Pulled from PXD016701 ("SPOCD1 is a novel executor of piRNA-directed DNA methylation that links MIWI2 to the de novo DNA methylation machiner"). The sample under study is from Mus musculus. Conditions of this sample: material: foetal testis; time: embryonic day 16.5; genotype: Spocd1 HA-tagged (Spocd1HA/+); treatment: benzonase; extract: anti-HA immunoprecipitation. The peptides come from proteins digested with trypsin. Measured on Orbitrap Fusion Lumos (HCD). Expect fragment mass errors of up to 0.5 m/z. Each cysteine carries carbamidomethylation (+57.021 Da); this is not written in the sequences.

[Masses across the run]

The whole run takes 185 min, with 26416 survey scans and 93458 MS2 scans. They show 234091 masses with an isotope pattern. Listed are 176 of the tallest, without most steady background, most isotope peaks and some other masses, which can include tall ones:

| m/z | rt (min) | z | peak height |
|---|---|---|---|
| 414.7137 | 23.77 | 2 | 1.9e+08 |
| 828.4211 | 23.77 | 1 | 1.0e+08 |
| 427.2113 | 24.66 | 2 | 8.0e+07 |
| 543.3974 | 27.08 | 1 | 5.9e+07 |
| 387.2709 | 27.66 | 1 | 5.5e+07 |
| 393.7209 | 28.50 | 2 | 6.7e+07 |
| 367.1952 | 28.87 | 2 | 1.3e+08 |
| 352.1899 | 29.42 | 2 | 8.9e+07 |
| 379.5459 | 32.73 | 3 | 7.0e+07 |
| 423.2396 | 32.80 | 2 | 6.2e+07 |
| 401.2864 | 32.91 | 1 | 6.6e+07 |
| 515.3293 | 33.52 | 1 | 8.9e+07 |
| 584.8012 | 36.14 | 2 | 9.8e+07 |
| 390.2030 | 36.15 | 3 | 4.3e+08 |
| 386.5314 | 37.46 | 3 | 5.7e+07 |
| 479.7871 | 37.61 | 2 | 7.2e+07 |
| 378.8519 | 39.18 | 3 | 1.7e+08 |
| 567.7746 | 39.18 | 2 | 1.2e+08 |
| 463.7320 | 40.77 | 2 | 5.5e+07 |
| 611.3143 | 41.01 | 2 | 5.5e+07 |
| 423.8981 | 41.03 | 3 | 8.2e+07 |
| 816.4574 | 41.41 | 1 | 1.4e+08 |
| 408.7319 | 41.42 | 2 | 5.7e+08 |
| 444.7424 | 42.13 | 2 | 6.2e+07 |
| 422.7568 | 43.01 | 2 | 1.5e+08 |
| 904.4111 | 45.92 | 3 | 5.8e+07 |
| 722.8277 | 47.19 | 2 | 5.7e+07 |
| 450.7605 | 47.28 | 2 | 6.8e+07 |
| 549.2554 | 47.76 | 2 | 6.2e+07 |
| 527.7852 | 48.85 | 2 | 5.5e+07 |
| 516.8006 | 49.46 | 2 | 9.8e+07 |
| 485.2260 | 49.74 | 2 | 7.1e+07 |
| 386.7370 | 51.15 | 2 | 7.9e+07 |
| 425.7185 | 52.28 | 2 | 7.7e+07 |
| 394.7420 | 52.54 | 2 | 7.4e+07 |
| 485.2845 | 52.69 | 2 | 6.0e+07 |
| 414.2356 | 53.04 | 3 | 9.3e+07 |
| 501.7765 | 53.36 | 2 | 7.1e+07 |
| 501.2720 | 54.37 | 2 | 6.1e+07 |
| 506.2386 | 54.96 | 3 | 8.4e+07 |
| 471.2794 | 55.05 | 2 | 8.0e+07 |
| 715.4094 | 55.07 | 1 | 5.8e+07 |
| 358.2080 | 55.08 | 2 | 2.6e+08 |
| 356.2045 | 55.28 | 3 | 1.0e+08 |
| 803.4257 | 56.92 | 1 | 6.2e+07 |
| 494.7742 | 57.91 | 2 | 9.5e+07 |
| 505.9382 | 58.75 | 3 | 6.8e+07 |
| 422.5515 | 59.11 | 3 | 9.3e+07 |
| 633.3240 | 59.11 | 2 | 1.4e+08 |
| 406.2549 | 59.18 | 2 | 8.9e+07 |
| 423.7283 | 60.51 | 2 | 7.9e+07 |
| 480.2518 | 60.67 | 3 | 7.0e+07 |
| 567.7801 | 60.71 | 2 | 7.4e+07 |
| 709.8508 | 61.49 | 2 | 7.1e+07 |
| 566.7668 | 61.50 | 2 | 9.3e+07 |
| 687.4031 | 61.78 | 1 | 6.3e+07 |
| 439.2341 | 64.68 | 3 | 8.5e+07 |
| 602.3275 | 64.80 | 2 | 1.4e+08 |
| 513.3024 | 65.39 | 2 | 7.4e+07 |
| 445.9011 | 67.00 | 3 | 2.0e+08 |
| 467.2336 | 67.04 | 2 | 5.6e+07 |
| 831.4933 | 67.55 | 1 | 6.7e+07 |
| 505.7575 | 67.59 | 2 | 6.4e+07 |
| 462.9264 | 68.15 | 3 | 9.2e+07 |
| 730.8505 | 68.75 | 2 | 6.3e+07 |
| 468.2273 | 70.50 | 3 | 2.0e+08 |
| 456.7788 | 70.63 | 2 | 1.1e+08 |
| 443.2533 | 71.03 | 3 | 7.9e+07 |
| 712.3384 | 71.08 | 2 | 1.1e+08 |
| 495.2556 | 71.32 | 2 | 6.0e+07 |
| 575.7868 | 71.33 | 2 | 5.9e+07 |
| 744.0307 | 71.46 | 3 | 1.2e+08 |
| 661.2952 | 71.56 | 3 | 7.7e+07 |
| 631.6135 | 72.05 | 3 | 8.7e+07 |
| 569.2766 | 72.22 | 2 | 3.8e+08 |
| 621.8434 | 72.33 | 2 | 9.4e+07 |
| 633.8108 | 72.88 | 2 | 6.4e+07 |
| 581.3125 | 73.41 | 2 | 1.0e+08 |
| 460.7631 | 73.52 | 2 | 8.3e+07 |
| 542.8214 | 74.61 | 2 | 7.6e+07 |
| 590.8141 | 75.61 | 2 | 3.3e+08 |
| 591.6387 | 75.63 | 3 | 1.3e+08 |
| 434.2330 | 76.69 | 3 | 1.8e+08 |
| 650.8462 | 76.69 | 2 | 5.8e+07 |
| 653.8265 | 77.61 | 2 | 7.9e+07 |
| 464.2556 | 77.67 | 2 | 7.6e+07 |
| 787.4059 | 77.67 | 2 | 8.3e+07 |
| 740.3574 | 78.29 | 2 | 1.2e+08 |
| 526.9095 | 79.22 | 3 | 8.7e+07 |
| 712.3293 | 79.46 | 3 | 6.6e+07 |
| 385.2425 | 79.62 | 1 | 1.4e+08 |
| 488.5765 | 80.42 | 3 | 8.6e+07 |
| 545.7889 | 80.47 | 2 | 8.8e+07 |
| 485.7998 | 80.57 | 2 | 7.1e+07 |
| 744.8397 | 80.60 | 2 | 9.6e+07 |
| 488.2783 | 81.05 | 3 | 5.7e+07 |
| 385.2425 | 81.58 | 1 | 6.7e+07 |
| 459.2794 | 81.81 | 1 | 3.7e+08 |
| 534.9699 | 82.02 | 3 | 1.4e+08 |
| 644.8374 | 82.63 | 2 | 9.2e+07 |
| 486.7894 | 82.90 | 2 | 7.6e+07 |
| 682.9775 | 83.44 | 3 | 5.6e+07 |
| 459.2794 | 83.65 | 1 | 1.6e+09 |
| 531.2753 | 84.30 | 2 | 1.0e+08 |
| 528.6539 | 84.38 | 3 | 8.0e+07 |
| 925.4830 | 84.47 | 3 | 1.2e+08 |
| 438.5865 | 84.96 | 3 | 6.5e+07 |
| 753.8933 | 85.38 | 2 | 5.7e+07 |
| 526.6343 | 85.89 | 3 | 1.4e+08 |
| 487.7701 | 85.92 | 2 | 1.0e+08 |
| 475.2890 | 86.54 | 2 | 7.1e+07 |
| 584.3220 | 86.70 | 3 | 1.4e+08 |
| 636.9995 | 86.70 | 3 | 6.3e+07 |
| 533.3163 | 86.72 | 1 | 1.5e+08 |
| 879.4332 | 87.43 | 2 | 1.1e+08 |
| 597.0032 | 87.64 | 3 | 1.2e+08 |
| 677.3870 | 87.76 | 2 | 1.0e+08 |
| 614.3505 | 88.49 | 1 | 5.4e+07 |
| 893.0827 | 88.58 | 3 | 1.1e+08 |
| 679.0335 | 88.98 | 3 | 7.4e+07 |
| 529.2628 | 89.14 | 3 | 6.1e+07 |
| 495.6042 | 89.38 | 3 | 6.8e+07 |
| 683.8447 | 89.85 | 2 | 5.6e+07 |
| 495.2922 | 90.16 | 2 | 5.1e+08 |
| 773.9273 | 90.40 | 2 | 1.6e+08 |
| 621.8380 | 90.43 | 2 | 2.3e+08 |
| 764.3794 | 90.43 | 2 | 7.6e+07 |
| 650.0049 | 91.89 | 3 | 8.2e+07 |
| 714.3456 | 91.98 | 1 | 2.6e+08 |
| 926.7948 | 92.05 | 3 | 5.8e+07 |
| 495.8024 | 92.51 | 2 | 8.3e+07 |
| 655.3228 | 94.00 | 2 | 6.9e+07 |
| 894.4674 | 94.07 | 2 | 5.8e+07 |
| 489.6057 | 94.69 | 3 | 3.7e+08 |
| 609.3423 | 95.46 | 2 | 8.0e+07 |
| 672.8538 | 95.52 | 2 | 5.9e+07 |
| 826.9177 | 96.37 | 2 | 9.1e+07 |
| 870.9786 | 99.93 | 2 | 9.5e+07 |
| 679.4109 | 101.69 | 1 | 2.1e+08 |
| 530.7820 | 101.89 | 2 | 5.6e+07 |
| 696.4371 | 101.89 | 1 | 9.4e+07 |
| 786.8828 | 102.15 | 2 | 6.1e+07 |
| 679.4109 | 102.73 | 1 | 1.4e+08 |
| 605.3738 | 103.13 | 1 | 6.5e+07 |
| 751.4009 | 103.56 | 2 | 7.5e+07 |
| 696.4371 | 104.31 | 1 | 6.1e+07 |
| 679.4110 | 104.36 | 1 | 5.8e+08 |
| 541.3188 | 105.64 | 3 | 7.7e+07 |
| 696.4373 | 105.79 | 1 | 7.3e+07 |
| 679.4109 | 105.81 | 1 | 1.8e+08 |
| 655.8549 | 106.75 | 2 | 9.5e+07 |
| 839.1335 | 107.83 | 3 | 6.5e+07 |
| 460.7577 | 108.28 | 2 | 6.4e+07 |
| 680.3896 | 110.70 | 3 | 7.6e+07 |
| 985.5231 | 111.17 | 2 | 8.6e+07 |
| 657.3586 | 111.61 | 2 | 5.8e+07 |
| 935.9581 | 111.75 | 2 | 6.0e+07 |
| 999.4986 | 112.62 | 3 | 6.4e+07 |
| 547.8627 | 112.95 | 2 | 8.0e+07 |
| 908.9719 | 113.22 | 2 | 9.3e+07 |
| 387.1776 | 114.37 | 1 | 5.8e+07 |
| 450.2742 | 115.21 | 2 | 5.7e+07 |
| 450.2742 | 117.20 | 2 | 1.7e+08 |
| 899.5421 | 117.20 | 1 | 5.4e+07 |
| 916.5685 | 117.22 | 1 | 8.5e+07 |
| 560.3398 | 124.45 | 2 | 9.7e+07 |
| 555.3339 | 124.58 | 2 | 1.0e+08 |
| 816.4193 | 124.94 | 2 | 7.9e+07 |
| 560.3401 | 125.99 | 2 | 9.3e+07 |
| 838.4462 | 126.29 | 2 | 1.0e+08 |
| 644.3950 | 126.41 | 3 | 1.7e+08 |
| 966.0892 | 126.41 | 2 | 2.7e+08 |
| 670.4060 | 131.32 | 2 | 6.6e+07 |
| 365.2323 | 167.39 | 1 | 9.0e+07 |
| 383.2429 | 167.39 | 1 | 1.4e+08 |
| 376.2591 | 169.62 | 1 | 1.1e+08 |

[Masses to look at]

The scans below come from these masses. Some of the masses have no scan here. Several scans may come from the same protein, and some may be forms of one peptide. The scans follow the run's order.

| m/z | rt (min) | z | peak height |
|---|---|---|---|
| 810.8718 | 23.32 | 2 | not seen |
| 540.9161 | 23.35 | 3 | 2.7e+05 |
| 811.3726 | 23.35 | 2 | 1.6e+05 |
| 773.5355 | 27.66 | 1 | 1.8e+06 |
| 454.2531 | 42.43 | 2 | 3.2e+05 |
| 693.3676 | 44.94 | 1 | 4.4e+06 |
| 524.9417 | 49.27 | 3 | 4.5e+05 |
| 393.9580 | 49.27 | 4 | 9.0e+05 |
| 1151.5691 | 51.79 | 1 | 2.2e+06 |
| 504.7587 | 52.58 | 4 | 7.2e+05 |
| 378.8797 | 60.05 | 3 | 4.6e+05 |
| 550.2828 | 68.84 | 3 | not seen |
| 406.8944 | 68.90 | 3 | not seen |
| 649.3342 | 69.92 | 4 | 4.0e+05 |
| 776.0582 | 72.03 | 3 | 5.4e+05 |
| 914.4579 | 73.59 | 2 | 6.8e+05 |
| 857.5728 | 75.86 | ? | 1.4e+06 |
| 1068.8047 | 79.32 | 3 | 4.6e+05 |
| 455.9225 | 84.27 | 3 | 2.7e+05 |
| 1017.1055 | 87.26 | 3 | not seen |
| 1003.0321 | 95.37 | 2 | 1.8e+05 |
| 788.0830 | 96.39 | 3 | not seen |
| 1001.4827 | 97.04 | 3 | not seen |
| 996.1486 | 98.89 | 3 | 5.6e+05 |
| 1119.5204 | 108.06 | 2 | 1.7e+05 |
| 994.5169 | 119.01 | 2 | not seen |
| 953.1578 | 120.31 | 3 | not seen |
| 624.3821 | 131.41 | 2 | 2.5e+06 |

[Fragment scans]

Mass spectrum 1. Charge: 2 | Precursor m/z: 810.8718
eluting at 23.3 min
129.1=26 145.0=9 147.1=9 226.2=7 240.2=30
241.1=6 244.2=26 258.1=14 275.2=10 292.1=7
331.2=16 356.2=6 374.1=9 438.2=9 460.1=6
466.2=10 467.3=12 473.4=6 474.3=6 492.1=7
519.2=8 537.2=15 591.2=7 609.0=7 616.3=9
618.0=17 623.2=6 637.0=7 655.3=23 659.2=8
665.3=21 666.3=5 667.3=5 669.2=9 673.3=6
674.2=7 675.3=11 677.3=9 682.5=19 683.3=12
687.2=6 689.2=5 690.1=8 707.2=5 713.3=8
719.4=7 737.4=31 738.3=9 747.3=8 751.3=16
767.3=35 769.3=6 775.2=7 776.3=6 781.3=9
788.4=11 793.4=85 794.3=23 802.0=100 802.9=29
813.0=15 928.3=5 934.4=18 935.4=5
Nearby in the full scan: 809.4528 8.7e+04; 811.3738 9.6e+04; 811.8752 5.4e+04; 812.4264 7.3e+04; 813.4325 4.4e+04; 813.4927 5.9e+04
Labelled peaks: y1 +K at 147.1 | y2 +P at 244.2 | y3 +S at 331.2 | y4 +E at 460.1 | y6 +SK at 675.3 | y9 +GSD at 934.4 | y12^2+ +KGD at 618.0 | y13^2+ +E at 682.5 | b2 +EQ at 258.1 | b6 at 687.2 | y1-18 at 129.1 | y2-18 at 226.2 | y14-18^2+ at 737.4 | b2-18 at 240.2 | b6-18 at 669.2 | b9-18 at 928.3 | a6 at 659.2 | precursor-18^2+ at 802.0 | y9 isotope at 935.4
Best hit: EQEKGDGSDSKESPK
Reliability: 0.99
From: La-related protein 1 (Larp1, Q6ZQ58)

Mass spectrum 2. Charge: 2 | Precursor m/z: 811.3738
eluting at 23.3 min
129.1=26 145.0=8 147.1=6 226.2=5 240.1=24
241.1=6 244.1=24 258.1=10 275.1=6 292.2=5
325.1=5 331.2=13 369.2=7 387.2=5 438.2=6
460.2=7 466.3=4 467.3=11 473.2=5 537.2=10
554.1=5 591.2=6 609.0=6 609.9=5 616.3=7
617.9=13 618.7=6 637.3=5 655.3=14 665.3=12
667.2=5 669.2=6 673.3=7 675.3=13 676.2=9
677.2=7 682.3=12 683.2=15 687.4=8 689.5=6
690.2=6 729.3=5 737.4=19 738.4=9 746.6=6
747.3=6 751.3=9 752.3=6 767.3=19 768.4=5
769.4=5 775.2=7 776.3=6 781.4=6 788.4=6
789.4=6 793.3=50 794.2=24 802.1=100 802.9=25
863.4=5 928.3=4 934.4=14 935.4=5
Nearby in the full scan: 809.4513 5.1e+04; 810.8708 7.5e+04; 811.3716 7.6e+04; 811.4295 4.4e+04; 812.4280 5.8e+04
Labelled peaks: y1 +K at 147.1 | y2 +P at 244.1 | y3 +S at 331.2 | y4 +E at 460.2 | y6 +SK at 675.3 | y9 +GSD at 934.4 | y12^2+ +KGD at 617.9 | y13^2+ +E at 682.3 | b2 +EQ at 258.1 | b3 +E at 387.2 | b6 +KGD at 687.4 | y1-18 at 129.1 | y2-18 at 226.2 | y14-18^2+ at 737.4 | b2-18 at 240.1 | b3-18 at 369.2 | b9-18 at 928.3 | precursor-18^2+ at 802.1 | y9 isotope at 935.4
Best hit: EQEKGDGSDSKESPK isolated at M+1
Reliability: 0.99
From: La-related protein 1 (Larp1, Q6ZQ58)

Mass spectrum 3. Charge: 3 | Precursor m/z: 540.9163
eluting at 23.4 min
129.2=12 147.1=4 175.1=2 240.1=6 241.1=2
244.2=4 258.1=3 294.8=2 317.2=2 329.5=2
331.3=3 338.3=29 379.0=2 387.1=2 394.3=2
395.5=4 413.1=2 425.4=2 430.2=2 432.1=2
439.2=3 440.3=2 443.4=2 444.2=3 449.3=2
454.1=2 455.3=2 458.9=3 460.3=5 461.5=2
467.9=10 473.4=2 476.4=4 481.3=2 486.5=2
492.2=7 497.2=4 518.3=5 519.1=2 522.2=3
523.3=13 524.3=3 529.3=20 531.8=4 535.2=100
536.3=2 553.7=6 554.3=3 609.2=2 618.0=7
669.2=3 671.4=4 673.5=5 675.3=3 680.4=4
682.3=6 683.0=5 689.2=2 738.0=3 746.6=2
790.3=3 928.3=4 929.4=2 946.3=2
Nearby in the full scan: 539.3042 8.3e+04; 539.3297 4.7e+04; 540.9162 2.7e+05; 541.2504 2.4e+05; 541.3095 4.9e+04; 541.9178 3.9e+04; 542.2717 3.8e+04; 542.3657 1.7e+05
The same neutral mass as scan 1, in a different charge state and at about the same time. The peaks in common include scan 1's b2, y1, y2, y3, y4, y6, y12^2+ and y13^2+.
Labelled peaks: y1 +K at 147.1 | y2 +P at 244.2 | y3 +S at 331.3 | y4 +E at 460.3 | y6 +SK at 675.3 | y6^2+ at 338.3 | y7 +D at 790.3 | y8^2+ +S at 439.2 | y9^2+ +G at 467.9 | y12^2+ +KGD at 618.0 | y13^2+ +E at 682.3 | y14^2+ +Q at 746.6 | b2 +EQ at 258.1 | y1-18 at 129.2 | b2-18 at 240.1 | b4-18 at 497.2 | precursor-18^3+ at 535.2 | y4 isotope at 461.5
Best hit: EQEKGDGSDSKESPK
Reliability: 0.99
From: La-related protein 1 (Larp1, Q6ZQ58)

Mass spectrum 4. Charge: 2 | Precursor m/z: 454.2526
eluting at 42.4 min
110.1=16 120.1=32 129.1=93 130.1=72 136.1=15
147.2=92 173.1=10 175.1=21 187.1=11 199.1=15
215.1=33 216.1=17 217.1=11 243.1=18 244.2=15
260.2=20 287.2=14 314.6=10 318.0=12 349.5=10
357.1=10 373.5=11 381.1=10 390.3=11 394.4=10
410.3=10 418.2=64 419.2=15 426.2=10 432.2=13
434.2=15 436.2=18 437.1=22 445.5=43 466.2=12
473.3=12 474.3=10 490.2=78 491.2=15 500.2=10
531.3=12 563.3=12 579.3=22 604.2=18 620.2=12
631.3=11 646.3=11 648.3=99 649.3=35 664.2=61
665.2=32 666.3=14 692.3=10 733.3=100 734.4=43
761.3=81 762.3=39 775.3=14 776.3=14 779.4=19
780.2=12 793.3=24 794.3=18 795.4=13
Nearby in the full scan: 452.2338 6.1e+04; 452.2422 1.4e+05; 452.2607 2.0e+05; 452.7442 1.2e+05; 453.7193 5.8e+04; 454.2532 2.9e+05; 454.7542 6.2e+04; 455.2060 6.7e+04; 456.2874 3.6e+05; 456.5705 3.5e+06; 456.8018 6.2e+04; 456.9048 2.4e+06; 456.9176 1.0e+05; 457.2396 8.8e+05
Labelled peaks: y1 +R at 175.1 | y3 +NE at 418.2 | y4^2+ +T at 260.2 | y5 +F at 666.3 | y6 +L at 779.4 | y6^2+ at 390.3 | b4 at 490.2 | b5 +N at 604.2 | b6 +E at 733.3 | precursor-18^2+ at 445.5 | F immonium at 120.1 | y3 isotope at 419.2 | b4 isotope at 491.2 | b6 isotope at 734.4
Best hit: KLFTNER
Reliability: 0.85
Could also be: anything else (0.15)
From: Protein Spindly (Spdl1, Q923A2)

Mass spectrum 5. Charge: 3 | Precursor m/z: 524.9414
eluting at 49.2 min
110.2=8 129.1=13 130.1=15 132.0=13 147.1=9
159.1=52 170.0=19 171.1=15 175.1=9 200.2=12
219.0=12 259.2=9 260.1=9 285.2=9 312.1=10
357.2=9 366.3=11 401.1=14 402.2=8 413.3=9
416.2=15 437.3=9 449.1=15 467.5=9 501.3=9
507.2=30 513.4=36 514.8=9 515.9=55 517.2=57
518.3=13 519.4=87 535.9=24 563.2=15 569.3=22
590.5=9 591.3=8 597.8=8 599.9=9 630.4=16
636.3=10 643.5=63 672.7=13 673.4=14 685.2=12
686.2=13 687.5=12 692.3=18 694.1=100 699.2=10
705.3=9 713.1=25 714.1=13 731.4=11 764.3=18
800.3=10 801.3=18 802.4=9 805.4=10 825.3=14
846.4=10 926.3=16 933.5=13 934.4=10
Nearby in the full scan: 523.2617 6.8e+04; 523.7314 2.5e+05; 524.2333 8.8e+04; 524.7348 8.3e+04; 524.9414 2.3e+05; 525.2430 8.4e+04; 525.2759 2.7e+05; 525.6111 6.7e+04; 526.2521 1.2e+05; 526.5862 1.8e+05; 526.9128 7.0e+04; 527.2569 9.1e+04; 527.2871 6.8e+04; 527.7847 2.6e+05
Labelled peaks: y1 +K at 147.1 | y3 +LR at 416.2 | y4 +T at 517.2 | y5 +L at 630.4 | y6 +T at 731.4 | y6^2+ at 366.3 | y7 +D at 846.4 | y8 +S at 933.5 | y8^2+ at 467.5 | y9^2+ +H at 535.9 | y10^2+ +Q at 599.9 | y11^2+ +S at 643.5 | y12^2+ +T at 694.1 | y1-18 at 129.1 | y1-17 at 130.1 | b3-18 or y6-18^2+ at 357.2 | H immonium at 110.2 | W immonium at 159.1 | y4 isotope at 518.3 | y8 isotope at 934.4
Best hit: WTSQHSDTLTLRK
Reliability: 0.99
From: La-related protein 1 (Larp1, Q6ZQ58)

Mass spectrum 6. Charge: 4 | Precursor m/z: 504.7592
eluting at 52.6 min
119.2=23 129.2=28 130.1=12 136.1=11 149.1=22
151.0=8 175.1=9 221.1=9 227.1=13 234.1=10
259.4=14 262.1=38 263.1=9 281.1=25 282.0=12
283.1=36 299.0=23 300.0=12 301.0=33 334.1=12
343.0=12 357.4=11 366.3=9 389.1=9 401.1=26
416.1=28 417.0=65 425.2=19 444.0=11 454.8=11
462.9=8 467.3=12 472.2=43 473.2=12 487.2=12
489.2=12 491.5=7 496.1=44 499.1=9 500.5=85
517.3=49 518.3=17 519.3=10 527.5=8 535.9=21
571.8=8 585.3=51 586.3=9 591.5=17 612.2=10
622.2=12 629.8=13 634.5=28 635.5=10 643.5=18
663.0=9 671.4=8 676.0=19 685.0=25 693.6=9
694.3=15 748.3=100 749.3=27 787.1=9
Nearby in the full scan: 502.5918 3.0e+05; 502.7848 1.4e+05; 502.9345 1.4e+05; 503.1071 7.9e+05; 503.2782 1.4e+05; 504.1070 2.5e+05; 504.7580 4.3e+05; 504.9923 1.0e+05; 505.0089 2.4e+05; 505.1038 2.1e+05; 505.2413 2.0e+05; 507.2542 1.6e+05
Relative to scan 5, this peptide measures about 443.21 Da heavier. The peaks in common include that scan's y4, y8^2+ and y9^2+.
Labelled peaks: y4 at 517.3 | y8^2+ at 467.3 | y9^2+ +H at 535.9 | y13^2+ at 787.1 | b2-18 at 227.1 | b6^2+ or y6^2+ at 366.3 | y3 or a4 at 416.1 | b11-18^2+ or y11-18^2+ at 634.5 | y11^2+ or b11^2+ at 643.5 | precursor-18^4+ at 500.5 | y4 isotope at 518.3
Best hit: EDAKWTSQHSDTLTLRK
Reliability: 0.99
From: La-related protein 1 (Larp1, Q6ZQ58)

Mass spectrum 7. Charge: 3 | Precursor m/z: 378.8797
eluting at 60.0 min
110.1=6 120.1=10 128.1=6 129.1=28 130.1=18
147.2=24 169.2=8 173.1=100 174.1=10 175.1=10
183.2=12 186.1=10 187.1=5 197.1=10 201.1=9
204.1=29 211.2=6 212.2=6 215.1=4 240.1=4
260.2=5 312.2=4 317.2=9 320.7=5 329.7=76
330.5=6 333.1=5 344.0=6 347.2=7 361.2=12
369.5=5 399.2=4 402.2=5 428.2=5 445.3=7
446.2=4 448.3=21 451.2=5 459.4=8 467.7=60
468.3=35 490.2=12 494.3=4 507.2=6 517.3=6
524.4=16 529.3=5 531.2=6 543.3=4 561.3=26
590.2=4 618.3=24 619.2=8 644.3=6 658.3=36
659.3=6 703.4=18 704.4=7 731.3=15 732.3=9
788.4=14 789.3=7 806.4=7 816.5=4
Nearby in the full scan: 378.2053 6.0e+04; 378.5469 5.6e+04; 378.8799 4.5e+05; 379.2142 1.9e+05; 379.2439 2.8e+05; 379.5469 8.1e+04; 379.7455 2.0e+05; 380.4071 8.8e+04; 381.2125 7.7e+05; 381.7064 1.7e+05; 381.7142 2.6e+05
Labelled peaks: y1 +K at 147.2 | y2 +G at 204.1 | y3 +L at 317.2 | y4 +Q at 445.3 | y6^2+ +FE at 361.2 | y8^2+ +GR at 467.7 | y9^2+ +L at 524.4 | b2 +SL at 201.1 | b5 +GRF at 561.3 | y1-18 at 129.1 | y2-18 at 186.1 | y4-17 at 428.2 | b2-18 at 183.2 | b3-18 at 240.1 | a2 at 173.1 | F immonium at 120.1
Best hit: SLGRFEQLGK
Reliability: 0.99
From: Fibronectin type III and SPRY domain-containing protein 1 (Fsd1, Q7TPM6)

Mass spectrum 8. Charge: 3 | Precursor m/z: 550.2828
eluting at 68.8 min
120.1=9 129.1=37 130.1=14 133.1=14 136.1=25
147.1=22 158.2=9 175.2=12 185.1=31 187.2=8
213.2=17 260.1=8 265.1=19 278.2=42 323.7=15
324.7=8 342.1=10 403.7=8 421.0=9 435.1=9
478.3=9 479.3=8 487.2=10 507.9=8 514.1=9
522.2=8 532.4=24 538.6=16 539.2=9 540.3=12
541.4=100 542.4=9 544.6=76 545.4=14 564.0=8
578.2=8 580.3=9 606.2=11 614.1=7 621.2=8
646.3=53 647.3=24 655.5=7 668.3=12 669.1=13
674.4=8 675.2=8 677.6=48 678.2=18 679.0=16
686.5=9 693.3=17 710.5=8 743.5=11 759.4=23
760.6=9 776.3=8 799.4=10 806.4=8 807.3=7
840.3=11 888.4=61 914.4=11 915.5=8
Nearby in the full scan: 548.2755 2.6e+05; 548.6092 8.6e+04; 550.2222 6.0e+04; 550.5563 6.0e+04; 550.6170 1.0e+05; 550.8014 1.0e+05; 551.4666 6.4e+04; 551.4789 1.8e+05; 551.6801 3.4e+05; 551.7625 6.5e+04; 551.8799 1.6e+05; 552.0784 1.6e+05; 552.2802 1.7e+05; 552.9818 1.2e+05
Labelled peaks: y1 +K at 147.1 | y2 +M at 278.2 | y4 +FD at 540.3 | y5 +K at 668.3 | y11^2+ at 646.3 | y13^3+ +TE at 507.9 | b8^2+ at 435.1 | b12^2+ at 686.5 | y1-18 at 129.1 | y2-18 at 260.1 | y4-18 at 522.2 | b3-17 at 342.1 | b4-18 at 478.3 | b5-17 at 580.3 | b6-17 at 693.3 | b12-18^2+ at 677.6 | precursor-18^3+ at 544.6 | F immonium at 120.1
Best hit: QTEHTLTGLKFDMK
Reliability: 0.99
From: Fibronectin type III and SPRY domain-containing protein 1 (Fsd1, Q7TPM6)

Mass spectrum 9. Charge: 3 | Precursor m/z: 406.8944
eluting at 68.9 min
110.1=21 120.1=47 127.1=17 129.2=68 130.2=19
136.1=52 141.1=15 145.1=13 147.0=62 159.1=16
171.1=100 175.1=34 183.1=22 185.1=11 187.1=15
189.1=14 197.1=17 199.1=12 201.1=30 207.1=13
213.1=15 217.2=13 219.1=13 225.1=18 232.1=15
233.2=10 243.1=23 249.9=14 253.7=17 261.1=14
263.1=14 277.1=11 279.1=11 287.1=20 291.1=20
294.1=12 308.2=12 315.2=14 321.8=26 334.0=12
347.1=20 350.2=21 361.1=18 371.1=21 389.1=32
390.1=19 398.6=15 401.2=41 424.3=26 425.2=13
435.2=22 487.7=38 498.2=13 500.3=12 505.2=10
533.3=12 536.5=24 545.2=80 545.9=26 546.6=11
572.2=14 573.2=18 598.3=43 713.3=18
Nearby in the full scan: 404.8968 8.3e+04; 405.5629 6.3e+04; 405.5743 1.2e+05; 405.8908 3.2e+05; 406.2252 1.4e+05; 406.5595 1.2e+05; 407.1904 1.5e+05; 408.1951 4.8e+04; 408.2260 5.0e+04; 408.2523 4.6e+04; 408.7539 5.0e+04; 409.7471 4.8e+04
Labelled peaks: nothing assigned
Best hit: unassigned

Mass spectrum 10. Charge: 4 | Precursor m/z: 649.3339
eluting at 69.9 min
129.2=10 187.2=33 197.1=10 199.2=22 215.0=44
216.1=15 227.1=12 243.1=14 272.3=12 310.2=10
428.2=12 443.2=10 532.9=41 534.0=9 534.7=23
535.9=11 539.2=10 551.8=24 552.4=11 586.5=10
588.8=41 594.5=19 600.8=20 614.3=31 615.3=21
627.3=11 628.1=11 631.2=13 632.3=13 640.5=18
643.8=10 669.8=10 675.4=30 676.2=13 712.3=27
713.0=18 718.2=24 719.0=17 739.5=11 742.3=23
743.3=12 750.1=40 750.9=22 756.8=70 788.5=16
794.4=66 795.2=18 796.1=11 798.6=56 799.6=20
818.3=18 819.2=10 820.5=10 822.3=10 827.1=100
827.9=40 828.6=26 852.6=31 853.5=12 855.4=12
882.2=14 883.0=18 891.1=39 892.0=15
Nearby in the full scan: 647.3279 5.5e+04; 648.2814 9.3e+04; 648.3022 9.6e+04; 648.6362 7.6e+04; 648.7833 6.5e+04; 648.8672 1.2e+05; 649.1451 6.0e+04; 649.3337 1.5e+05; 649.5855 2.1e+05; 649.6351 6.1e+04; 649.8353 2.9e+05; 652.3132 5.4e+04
Labelled peaks: y2 +PR at 272.3 | y3 +R at 428.2 | y9^2+ at 586.5 | y12^2+ +PTE at 750.1 | y13^2+ +P at 798.6 | y13^3+ at 532.9 | y14^2+ +G at 827.1 | y15^2+ +Q at 891.1 | y20^3+ at 756.8 | y21^3+ +L at 794.4 | b2 +LT at 215.0 | b4 +LD at 443.2 | b2-18 at 197.1 | b3-18 at 310.2 | a2 at 187.2
Best hit: LTLDQGSVQGPPTETERIEDRPR
Reliability: 0.99
From: Gamma-tubulin complex component 2 (Tubgcp2, Q921G8)

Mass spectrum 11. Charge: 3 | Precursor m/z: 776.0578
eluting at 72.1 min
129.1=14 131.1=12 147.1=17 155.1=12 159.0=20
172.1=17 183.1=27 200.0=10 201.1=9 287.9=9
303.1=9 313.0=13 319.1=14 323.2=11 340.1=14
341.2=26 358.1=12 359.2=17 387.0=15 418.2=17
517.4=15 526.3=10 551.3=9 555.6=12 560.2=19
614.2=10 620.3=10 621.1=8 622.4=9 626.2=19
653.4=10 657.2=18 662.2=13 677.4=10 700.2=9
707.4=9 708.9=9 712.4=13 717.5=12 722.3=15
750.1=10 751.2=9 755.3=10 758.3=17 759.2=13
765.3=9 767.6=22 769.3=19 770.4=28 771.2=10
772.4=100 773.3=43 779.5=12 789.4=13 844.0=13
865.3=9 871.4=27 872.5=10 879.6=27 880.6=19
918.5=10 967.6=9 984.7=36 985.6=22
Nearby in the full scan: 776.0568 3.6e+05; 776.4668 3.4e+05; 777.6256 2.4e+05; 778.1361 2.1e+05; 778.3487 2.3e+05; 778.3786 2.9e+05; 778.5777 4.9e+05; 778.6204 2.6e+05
Labelled peaks: y1 +K at 147.1 | y3 +GV at 303.1 | y5 +KE at 560.2 | y7 +PD at 772.4 | y8 +V at 871.4 | y14^2+ at 779.5 | y15^2+ +E at 844.0 | y16^2+ +A at 879.6 | b2 +QA at 200.0 | b4 +GT at 358.1 | b4-18 at 340.1 | b9-18 at 865.3 | a2 at 172.1 | y18^2+ or y9 at 984.7 | y7 isotope at 773.3 | y8 isotope at 872.5
Best hit: QAGTPLAEDQDQSLVPDKEGVK isolated at M+1
Reliability: 0.99
From: Protein FAM193A (Fam193a, Q3UMC7)

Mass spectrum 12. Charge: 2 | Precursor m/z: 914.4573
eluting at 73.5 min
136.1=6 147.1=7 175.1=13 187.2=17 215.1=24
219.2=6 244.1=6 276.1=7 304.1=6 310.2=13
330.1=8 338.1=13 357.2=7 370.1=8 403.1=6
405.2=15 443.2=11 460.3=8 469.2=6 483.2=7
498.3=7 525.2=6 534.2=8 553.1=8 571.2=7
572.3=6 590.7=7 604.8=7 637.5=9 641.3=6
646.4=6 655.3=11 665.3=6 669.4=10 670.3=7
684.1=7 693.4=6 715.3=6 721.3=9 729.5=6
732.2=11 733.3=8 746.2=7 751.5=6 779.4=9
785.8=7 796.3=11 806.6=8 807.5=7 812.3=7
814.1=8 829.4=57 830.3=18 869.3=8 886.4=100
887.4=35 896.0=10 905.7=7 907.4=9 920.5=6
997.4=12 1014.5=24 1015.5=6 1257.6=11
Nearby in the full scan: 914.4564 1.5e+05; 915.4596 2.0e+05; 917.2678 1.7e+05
Labelled peaks: y1 +R at 175.1 | y2 +E at 304.1 | y3 +T at 405.2 | y4 +E at 534.2 | y6 +PT at 732.2 | y7 +P at 829.4 | y8 +G at 886.4 | y9 +Q at 1014.5 | y12 +GSV at 1257.6 | y13^2+ +Q at 693.4 | b2 +LT at 215.1 | b4 +LD at 443.2 | b5 +Q at 571.2 | y7-17 at 812.3 | y8-17 at 869.3 | y9-17 at 997.4 | b3-18 at 310.2 | b5-18 at 553.1 | b8-18 at 796.3 | a2 at 187.2 | y7 isotope at 830.3 | y8 isotope at 887.4 | y9 isotope at 1015.5
Best hit: LTLDQGSVQGPPTETER
Reliability: 0.99
From: Gamma-tubulin complex component 2 (Tubgcp2, Q921G8)

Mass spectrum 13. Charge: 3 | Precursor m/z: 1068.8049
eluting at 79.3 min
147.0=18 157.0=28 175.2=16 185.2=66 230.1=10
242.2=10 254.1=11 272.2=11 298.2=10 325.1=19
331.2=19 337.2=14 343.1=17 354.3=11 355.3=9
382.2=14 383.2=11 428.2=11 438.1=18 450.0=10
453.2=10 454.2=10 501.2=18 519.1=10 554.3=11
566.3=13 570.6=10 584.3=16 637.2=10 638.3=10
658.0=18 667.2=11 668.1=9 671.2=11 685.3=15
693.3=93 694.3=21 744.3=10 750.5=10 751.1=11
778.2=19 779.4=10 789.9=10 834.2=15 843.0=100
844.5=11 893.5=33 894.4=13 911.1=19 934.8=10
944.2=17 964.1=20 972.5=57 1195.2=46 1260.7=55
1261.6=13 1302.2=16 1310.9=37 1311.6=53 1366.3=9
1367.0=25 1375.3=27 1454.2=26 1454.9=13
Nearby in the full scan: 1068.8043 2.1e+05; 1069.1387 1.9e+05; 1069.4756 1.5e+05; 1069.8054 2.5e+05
Labelled peaks: y1 +R at 175.2 | y2 +R at 331.2 | y5^2+ +CSE at 354.3 | y6 +A at 778.2 | y10^2+ at 658.0 | y11^2+ +A at 693.3 | y14^2+ +PSD at 843.0 | y15^2+ +T at 893.5 | y16^2+ +T at 944.2 | y17^2+ +G at 972.5 | y22^2+ at 1195.2 | y23^2+ +M at 1260.7 | y24^2+ +T at 1310.9 | y25^2+ +Q at 1375.3 | y27^2+ +GT at 1454.2 | b2 +LA at 185.2 | b3 +L at 298.2 | b6 +GTQ at 584.3 | b7 +T at 685.3 | b4-18 at 337.2 | b5-18 at 438.1 | b6-18 at 566.3 | a5 at 428.2 | a2 or y1-18 at 157.0 | y6 isotope at 779.4
Best hit: LALGTQTMTSSGLGTTPSDACSCEACSERR
Reliability: 0.99
From: Protein FAM193A (Fam193a, Q3UMC7)

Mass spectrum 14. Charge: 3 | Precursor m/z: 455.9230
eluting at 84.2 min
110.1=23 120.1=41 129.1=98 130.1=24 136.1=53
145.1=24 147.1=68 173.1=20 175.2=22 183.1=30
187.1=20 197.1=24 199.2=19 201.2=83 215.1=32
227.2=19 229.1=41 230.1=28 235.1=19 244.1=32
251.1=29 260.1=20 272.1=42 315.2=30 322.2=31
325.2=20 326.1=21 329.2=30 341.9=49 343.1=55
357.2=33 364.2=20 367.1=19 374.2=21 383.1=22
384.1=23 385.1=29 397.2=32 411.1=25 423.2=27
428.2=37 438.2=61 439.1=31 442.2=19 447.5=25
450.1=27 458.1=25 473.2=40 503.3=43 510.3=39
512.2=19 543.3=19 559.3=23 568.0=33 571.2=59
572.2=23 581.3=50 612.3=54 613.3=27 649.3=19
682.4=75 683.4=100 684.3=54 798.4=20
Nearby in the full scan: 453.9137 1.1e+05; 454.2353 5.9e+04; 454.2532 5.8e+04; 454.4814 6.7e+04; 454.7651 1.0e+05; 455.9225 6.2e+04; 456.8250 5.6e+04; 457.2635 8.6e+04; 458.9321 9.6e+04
Labelled peaks: y1 +K at 147.1 | y2 +P at 244.1 | y3 +A at 315.2 | y6 +DRP at 683.4 | y9^3+ +LPA at 322.2 | b3 +LSA at 272.1 | b7 at 682.4 | b7^2+ at 341.9 | y1-18 at 129.1 | b2-18 at 183.1 | b4-18 at 383.1 | a2 at 173.1 | b2 or b4^2+ at 201.2 | y6 isotope at 684.3
Best hit: LSAELPADRPAPK isolated at M+1
Reliability: 0.85
Could also be: [Acetyl]-VRSGKNGDLHLK (0.10)
Another sequence also explains some of the peaks.

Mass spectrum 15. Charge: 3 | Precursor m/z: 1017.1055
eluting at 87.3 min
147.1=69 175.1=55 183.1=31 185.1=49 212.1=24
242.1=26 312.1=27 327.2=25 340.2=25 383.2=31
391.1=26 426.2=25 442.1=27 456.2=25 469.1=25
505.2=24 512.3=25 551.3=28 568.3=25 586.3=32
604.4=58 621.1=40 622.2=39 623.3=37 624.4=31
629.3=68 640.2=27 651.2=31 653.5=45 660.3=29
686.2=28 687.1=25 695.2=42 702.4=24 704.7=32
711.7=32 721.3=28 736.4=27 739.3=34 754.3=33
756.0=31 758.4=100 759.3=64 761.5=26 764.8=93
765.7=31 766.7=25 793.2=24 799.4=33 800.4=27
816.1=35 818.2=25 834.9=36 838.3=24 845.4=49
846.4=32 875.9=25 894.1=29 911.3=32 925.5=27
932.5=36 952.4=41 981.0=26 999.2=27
Labelled peaks: y1 +R at 175.1 | y3 +SE at 391.1 | y4 +C at 551.3 | y5 +A at 622.2 | y7 +CE at 911.3 | b2 +LA at 185.1 | b5 or y7^2+ at 456.2
Best hit: LALGTQTMTSSGLGTTPSDACSCEACSER isolated at M+1
Reliability: 0.85
Could also be: anything else (0.15)
From: Protein FAM193A (Fam193a, Q3UMC7)

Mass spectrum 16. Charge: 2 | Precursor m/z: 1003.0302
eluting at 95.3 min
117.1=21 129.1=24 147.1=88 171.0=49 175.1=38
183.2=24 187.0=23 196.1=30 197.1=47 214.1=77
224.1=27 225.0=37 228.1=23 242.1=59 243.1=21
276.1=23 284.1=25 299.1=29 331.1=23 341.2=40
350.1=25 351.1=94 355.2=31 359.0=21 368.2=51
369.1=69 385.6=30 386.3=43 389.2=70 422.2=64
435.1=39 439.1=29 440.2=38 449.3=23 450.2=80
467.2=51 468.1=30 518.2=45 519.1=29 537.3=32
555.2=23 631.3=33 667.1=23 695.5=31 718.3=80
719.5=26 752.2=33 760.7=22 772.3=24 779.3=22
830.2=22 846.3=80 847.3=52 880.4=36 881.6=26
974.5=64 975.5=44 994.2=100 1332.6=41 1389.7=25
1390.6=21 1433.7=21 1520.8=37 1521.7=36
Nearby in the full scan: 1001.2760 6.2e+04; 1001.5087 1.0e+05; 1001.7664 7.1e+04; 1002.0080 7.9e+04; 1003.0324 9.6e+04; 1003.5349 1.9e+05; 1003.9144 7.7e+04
Labelled peaks: y1 +R at 175.1 | y2 +T at 276.1 | y3 +L at 389.2 | y4 +E at 518.2 | y5 +L at 631.3 | y6 +S at 718.3 | y7 +Q at 846.3 | y8 +Q at 974.5 | y12 at 1332.6 | y12^2+ at 667.1 | y13 +T at 1433.7 | y14 +S at 1520.8 | b2 +QL at 242.1 | b3 +G at 299.1 | b4 +S at 386.3 | b2-18 at 224.1 | b2-17 at 225.0 | b4-18 at 368.2 | b4-17 at 369.1 | b5-18 at 467.2 | b6-17 at 555.2 | a2 at 214.1 | precursor-18^2+ at 994.2 | y7 isotope at 847.3 | y8 isotope at 975.5 | y14 isotope at 1521.7
Best hit: QLGSVSTGSTLQQSLELTR
Reliability: 0.99
From: Gamma-tubulin complex component 2 (Tubgcp2, Q921G8)

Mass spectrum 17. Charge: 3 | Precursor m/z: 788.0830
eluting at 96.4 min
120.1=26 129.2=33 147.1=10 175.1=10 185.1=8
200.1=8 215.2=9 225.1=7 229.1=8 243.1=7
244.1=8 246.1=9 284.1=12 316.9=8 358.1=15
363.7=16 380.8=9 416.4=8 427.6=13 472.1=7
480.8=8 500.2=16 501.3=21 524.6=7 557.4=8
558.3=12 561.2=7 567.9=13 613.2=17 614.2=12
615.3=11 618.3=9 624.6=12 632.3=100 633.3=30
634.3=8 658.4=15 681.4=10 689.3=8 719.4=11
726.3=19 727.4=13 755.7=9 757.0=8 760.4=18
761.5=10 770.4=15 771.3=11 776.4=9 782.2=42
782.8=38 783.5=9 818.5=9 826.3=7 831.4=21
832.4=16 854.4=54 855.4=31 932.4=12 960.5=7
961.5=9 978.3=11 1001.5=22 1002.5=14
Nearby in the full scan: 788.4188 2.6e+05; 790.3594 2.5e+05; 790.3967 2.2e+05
Labelled peaks: y1 +R at 175.1 | y6 at 632.3 | y6^2+ at 316.9 | y7 +K at 760.4 | y7^2+ at 380.8 | y8 +A at 831.4 | y8^2+ at 416.4 | y9 +E at 960.5 | y9^2+ at 480.8 | y10^2+ +S at 524.6 | y11^2+ +S at 567.9 | y13^2+ +IN at 681.4 | b4 at 500.2 | b5 +L at 613.2 | b6 +L at 726.3 | b6^2+ at 363.7 | b7 +Q at 854.4 | b8 +F at 1001.5 | b8^2+ at 501.3 | b11^2+ +INS at 658.4 | precursor-18^3+ at 782.2 | F immonium at 120.1 | y6 isotope at 633.3 | y7 isotope at 761.5 | b7 isotope at 855.4 | b8 isotope at 1002.5
Best hit: RVEDLLQFINSSEAKPVSSSR
Reliability: 0.99
From: Protein FAM193A (Fam193a, Q8CGI1)

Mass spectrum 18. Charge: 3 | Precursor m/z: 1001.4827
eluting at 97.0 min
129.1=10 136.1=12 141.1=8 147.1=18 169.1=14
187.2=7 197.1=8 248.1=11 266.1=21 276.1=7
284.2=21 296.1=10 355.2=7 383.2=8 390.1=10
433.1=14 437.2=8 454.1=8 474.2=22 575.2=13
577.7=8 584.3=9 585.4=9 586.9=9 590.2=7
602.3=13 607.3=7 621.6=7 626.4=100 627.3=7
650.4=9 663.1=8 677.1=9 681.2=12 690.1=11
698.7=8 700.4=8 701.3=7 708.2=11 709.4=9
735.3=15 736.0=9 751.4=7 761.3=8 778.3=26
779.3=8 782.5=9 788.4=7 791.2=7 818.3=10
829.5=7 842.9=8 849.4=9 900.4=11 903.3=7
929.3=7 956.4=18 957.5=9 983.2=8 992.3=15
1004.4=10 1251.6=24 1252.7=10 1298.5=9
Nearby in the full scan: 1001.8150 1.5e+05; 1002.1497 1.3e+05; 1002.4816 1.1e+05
Labelled peaks: y1 +K at 147.1 | y2 +T at 248.1 | y4 +PE at 474.2 | y5 +Q at 602.3 | y6 +W at 788.4 | y8 +PA at 956.4 | y10^2+ +PT at 577.7 | y11 +P at 1251.6 | y11^2+ at 626.4 | b2 +GE at 187.2 | b7 at 735.3 | b9 +PA at 903.3 | b10 +T at 1004.4 | b12 +YM at 1298.5 | b15^2+ +PVS at 791.2 | y1-18 at 129.1 | b2-18 at 169.1 | b15-18^2+ at 782.5 | b11^2+ or y5-18 at 584.3 | Y immonium at 136.1 | y8 isotope at 957.5 | y11 isotope at 1252.7
Best hit: GEM[Oxidation]KGSEPATYMPVSVAPPTPAWQPETK
Reliability: 0.85
Could also be: GEMKGSEPATYM[Oxidation]PVSVAPPTPAWQPETK (0.10)
The fragments leave the site open.
From: La-related protein 1 (Larp1, Q6ZQ58)

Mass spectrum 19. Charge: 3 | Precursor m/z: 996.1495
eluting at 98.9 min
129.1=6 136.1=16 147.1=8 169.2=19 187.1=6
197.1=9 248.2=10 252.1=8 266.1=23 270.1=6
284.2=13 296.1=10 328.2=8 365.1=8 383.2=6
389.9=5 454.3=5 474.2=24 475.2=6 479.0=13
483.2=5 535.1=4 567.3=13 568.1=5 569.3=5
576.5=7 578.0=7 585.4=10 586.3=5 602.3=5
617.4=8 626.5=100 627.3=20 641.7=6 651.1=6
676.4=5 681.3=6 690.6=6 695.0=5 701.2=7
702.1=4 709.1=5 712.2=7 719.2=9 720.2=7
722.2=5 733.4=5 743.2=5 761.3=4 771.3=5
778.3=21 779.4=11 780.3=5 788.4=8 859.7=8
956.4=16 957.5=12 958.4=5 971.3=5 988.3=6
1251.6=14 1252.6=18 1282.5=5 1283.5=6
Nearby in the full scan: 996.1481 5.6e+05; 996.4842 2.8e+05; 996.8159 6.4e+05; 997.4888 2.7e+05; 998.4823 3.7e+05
Compared with scan 18, this peptide measures about 16.00 Da lighter. Recurring here: that scan's b2, y1, y2, y4, y5, y6, y11 and y11^2+. Shifted by that mass: that scan's b7 to 719.2, b10 to 988.3, b12 to 1282.5.
Labelled peaks: y1 +K at 147.1 | y2 +T at 248.2 | y4 +PE at 474.2 | y5 +Q at 602.3 | y6 +W at 788.4 | y8^2+ +PA at 479.0 | y11 +PPT at 1251.6 | y11^2+ at 626.5 | b2 +GE at 187.1 | b5^2+ +MKG at 252.1 | b6^2+ +S at 296.1 | b7 +E at 719.2 | b10 +PAT at 988.3 | b12 +YM at 1282.5 | y1-18 at 129.1 | b7-18 at 701.2 | b11-18^2+ at 567.3 | y8 or b19-18^2+ at 956.4 | Y immonium at 136.1
Best hit: GEMKGSEPATYMPVSVAPPTPAWQPETK
Reliability: 0.99
From: La-related protein 1 (Larp1, Q6ZQ58)

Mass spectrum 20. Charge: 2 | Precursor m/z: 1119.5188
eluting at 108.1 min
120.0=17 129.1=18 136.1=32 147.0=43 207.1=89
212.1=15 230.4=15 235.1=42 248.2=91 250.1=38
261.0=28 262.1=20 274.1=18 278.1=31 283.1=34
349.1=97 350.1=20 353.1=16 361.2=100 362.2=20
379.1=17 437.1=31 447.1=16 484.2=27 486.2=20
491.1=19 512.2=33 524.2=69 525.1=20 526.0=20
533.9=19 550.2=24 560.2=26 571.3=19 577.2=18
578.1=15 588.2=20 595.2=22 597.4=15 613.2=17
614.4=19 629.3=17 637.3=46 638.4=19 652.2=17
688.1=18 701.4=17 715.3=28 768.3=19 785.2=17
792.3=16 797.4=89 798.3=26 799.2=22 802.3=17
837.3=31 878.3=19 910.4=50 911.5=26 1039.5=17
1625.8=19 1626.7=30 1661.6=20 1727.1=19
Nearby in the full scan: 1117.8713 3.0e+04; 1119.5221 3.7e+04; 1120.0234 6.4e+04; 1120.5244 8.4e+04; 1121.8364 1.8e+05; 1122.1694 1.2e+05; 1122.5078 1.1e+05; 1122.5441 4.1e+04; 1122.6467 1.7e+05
Labelled peaks: y1 +K at 147.0 | y2 +T at 248.2 | y3 +L at 361.2 | y4 +Y at 524.2 | y5 +L at 637.3 | y6 +C at 797.4 | y7 +L at 910.4 | y8 +E at 1039.5 | y14 at 1625.8 | b2 +SF at 235.1 | b3 +N at 349.1 | b4 +Y at 512.2 | b5 +T at 613.2 | b7 +GD at 785.2 | y1-18 at 129.1 | b5-18 at 595.2 | b6-18 at 652.2 | b7-17 at 768.3 | a2 at 207.1 | a4 at 484.2 | F immonium at 120.0 | Y immonium at 136.1 | b3 isotope at 350.1 | y3 isotope at 362.2 | y4 isotope at 525.1 | y5 isotope at 638.4 | y6 isotope at 798.3 | y7 isotope at 911.5
Best hit: SFNYTGDSQAQELCLYLTK
Reliability: 0.99
From: Gamma-tubulin complex component 2 (Tubgcp2, Q921G8)

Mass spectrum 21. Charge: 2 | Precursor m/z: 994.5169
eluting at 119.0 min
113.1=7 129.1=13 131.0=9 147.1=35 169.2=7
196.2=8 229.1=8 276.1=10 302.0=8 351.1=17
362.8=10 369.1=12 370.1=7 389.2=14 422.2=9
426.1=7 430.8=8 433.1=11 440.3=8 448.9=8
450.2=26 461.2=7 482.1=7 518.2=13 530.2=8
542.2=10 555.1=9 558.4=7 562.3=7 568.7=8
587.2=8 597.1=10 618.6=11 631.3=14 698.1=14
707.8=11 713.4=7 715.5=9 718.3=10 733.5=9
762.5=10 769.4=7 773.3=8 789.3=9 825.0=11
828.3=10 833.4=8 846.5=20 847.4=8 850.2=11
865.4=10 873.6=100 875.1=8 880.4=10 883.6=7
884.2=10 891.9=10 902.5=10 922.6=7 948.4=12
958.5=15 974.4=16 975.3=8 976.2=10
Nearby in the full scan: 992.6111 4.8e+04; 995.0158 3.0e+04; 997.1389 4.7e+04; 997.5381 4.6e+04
Relative to scan 16, the neutral mass is about 17.03 Da lighter. The peaks in common include scan 16's y2, y3, y4, y5, y6, y7 and y8. Moved by the same mass: that scan's b4 to 369.1.
Labelled peaks: y2 +TR at 276.1 | y3 +L at 389.2 | y4 +E at 518.2 | y5 +L at 631.3 | y6 +S at 718.3 | y7 +Q at 846.5 | y8 +Q at 974.4 | b4 at 369.1 | b6 +VS at 555.1 | b8 +TG at 713.4 | y17-18^2+ at 873.6 | b4-18 at 351.1 | b5-18 at 450.2 | a5 at 440.3 | y7 isotope at 847.4 | y8 isotope at 975.3
Best hit: [Gln->pyro-Glu]-QLGSVSTGSTLQQSLELTR
Reliability: 0.99
From: Gamma-tubulin complex component 2 (Tubgcp2, Q921G8)

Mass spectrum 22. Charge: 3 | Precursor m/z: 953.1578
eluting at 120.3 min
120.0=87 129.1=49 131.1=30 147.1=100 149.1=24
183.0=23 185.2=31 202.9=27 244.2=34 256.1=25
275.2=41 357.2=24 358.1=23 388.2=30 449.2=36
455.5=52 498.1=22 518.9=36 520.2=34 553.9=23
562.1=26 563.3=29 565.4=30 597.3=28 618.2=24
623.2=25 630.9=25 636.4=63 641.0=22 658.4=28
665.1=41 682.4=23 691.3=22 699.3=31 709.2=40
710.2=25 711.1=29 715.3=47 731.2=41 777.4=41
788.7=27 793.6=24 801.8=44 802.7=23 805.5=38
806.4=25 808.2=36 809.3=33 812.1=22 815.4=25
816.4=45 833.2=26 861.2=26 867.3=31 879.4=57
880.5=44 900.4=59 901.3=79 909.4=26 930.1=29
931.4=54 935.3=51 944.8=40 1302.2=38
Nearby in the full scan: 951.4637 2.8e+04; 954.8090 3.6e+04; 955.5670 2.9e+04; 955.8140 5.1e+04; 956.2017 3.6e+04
Labelled peaks: y1 +K at 147.1 | y2 +K at 275.2 | y3 +I at 388.2 | y4^2+ +V at 244.2 | y7 +NSQ at 816.4 | y8 +D at 931.4 | y10^2+ +VV at 565.4 | y14^2+ at 788.7 | y24^2+ at 1302.2 | b3 +TGP at 256.1 | b9 at 867.3 | y1-18 at 129.1 | a2 at 131.1 | y12^2+ or y18-18^3+ at 658.4 | b14^2+ or y13^2+ at 715.3 | F immonium at 120.0
Best hit: TGPPGEEAQVTSQFIADVVDNSQVIKK
Reliability: 0.99
From: Exosome complex component RRP43 (Exosc8, Q9D753)

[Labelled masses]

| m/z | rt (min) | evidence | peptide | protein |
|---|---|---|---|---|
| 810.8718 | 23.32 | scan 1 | EQEKGDGSDSKESPK | Larp1 |
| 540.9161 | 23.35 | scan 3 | EQEKGDGSDSKESPK | Larp1 |
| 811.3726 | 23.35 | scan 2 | EQEKGDGSDSKESPK isolated at M+1 | Larp1 |
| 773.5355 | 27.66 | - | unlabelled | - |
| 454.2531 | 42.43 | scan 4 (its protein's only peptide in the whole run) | KLFTNER | Spdl1 (rests on one peptide) |
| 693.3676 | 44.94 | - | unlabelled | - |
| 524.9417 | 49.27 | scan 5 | WTSQHSDTLTLRK | Larp1 |
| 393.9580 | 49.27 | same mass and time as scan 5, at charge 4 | WTSQHSDTLTLRK | Larp1 |
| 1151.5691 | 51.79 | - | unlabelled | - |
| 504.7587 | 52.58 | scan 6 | EDAKWTSQHSDTLTLRK | Larp1 |
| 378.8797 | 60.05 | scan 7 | SLGRFEQLGK | Fsd1 |
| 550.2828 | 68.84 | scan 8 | QTEHTLTGLKFDMK | Fsd1 |
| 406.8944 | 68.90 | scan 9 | unlabelled | - |
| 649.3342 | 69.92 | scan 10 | LTLDQGSVQGPPTETERIEDRPR | Tubgcp2 |
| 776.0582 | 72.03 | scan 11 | QAGTPLAEDQDQSLVPDKEGVK isolated at M+1 | Fam193a |
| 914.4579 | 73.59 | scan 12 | LTLDQGSVQGPPTETER | Tubgcp2 |
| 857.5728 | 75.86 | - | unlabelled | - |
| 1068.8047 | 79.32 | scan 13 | LALGTQTMTSSGLGTTPSDACSCEACSERR | Fam193a |
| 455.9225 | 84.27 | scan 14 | LSAELPADRPAPK isolated at M+1 | - |
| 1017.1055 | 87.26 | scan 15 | LALGTQTMTSSGLGTTPSDACSCEACSER isolated at M+1 | Fam193a |
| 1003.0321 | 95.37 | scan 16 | QLGSVSTGSTLQQSLELTR | Tubgcp2 |
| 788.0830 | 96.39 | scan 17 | RVEDLLQFINSSEAKPVSSSR | Fam193a |
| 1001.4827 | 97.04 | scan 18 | GEM[Oxidation]KGSEPATYMPVSVAPPTPAWQPETK (site uncertain) | Larp1 |
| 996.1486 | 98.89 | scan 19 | GEMKGSEPATYMPVSVAPPTPAWQPETK | Larp1 |
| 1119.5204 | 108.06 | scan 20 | SFNYTGDSQAQELCLYLTK | Tubgcp2 |
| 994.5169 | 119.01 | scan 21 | [Gln->pyro-Glu]-QLGSVSTGSTLQQSLELTR | Tubgcp2 |
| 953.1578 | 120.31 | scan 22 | TGPPGEEAQVTSQFIADVVDNSQVIKK | Exosc8 |
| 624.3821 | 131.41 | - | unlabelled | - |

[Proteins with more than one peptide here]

- Scans 1, 2, 3, 5, 6, 18 and 19: 4 peptides of La-related protein 1 (Larp1, Q6ZQ58). These scans cover residues 181-195, 259-286 and 1056-1072 of its 1072 residues.
- Scans 7 and 8: 2 peptides of Fibronectin type III and SPRY domain-containing protein 1 (Fsd1, Q7TPM6). These scans cover residues 227-240 and 377-386 of its 496 residues.
- Scans 10, 12, 16, 20 and 21: 4 peptides of Gamma-tubulin complex component 2 (Tubgcp2, Q921G8). These scans cover residues 140-158, 363-381 and 778-800 of its 905 residues.
- Scans 11, 13 and 15: 3 peptides of Protein FAM193A (Fam193a, Q3UMC7). These scans cover residues 98-127 and 157-178 of its 789 residues.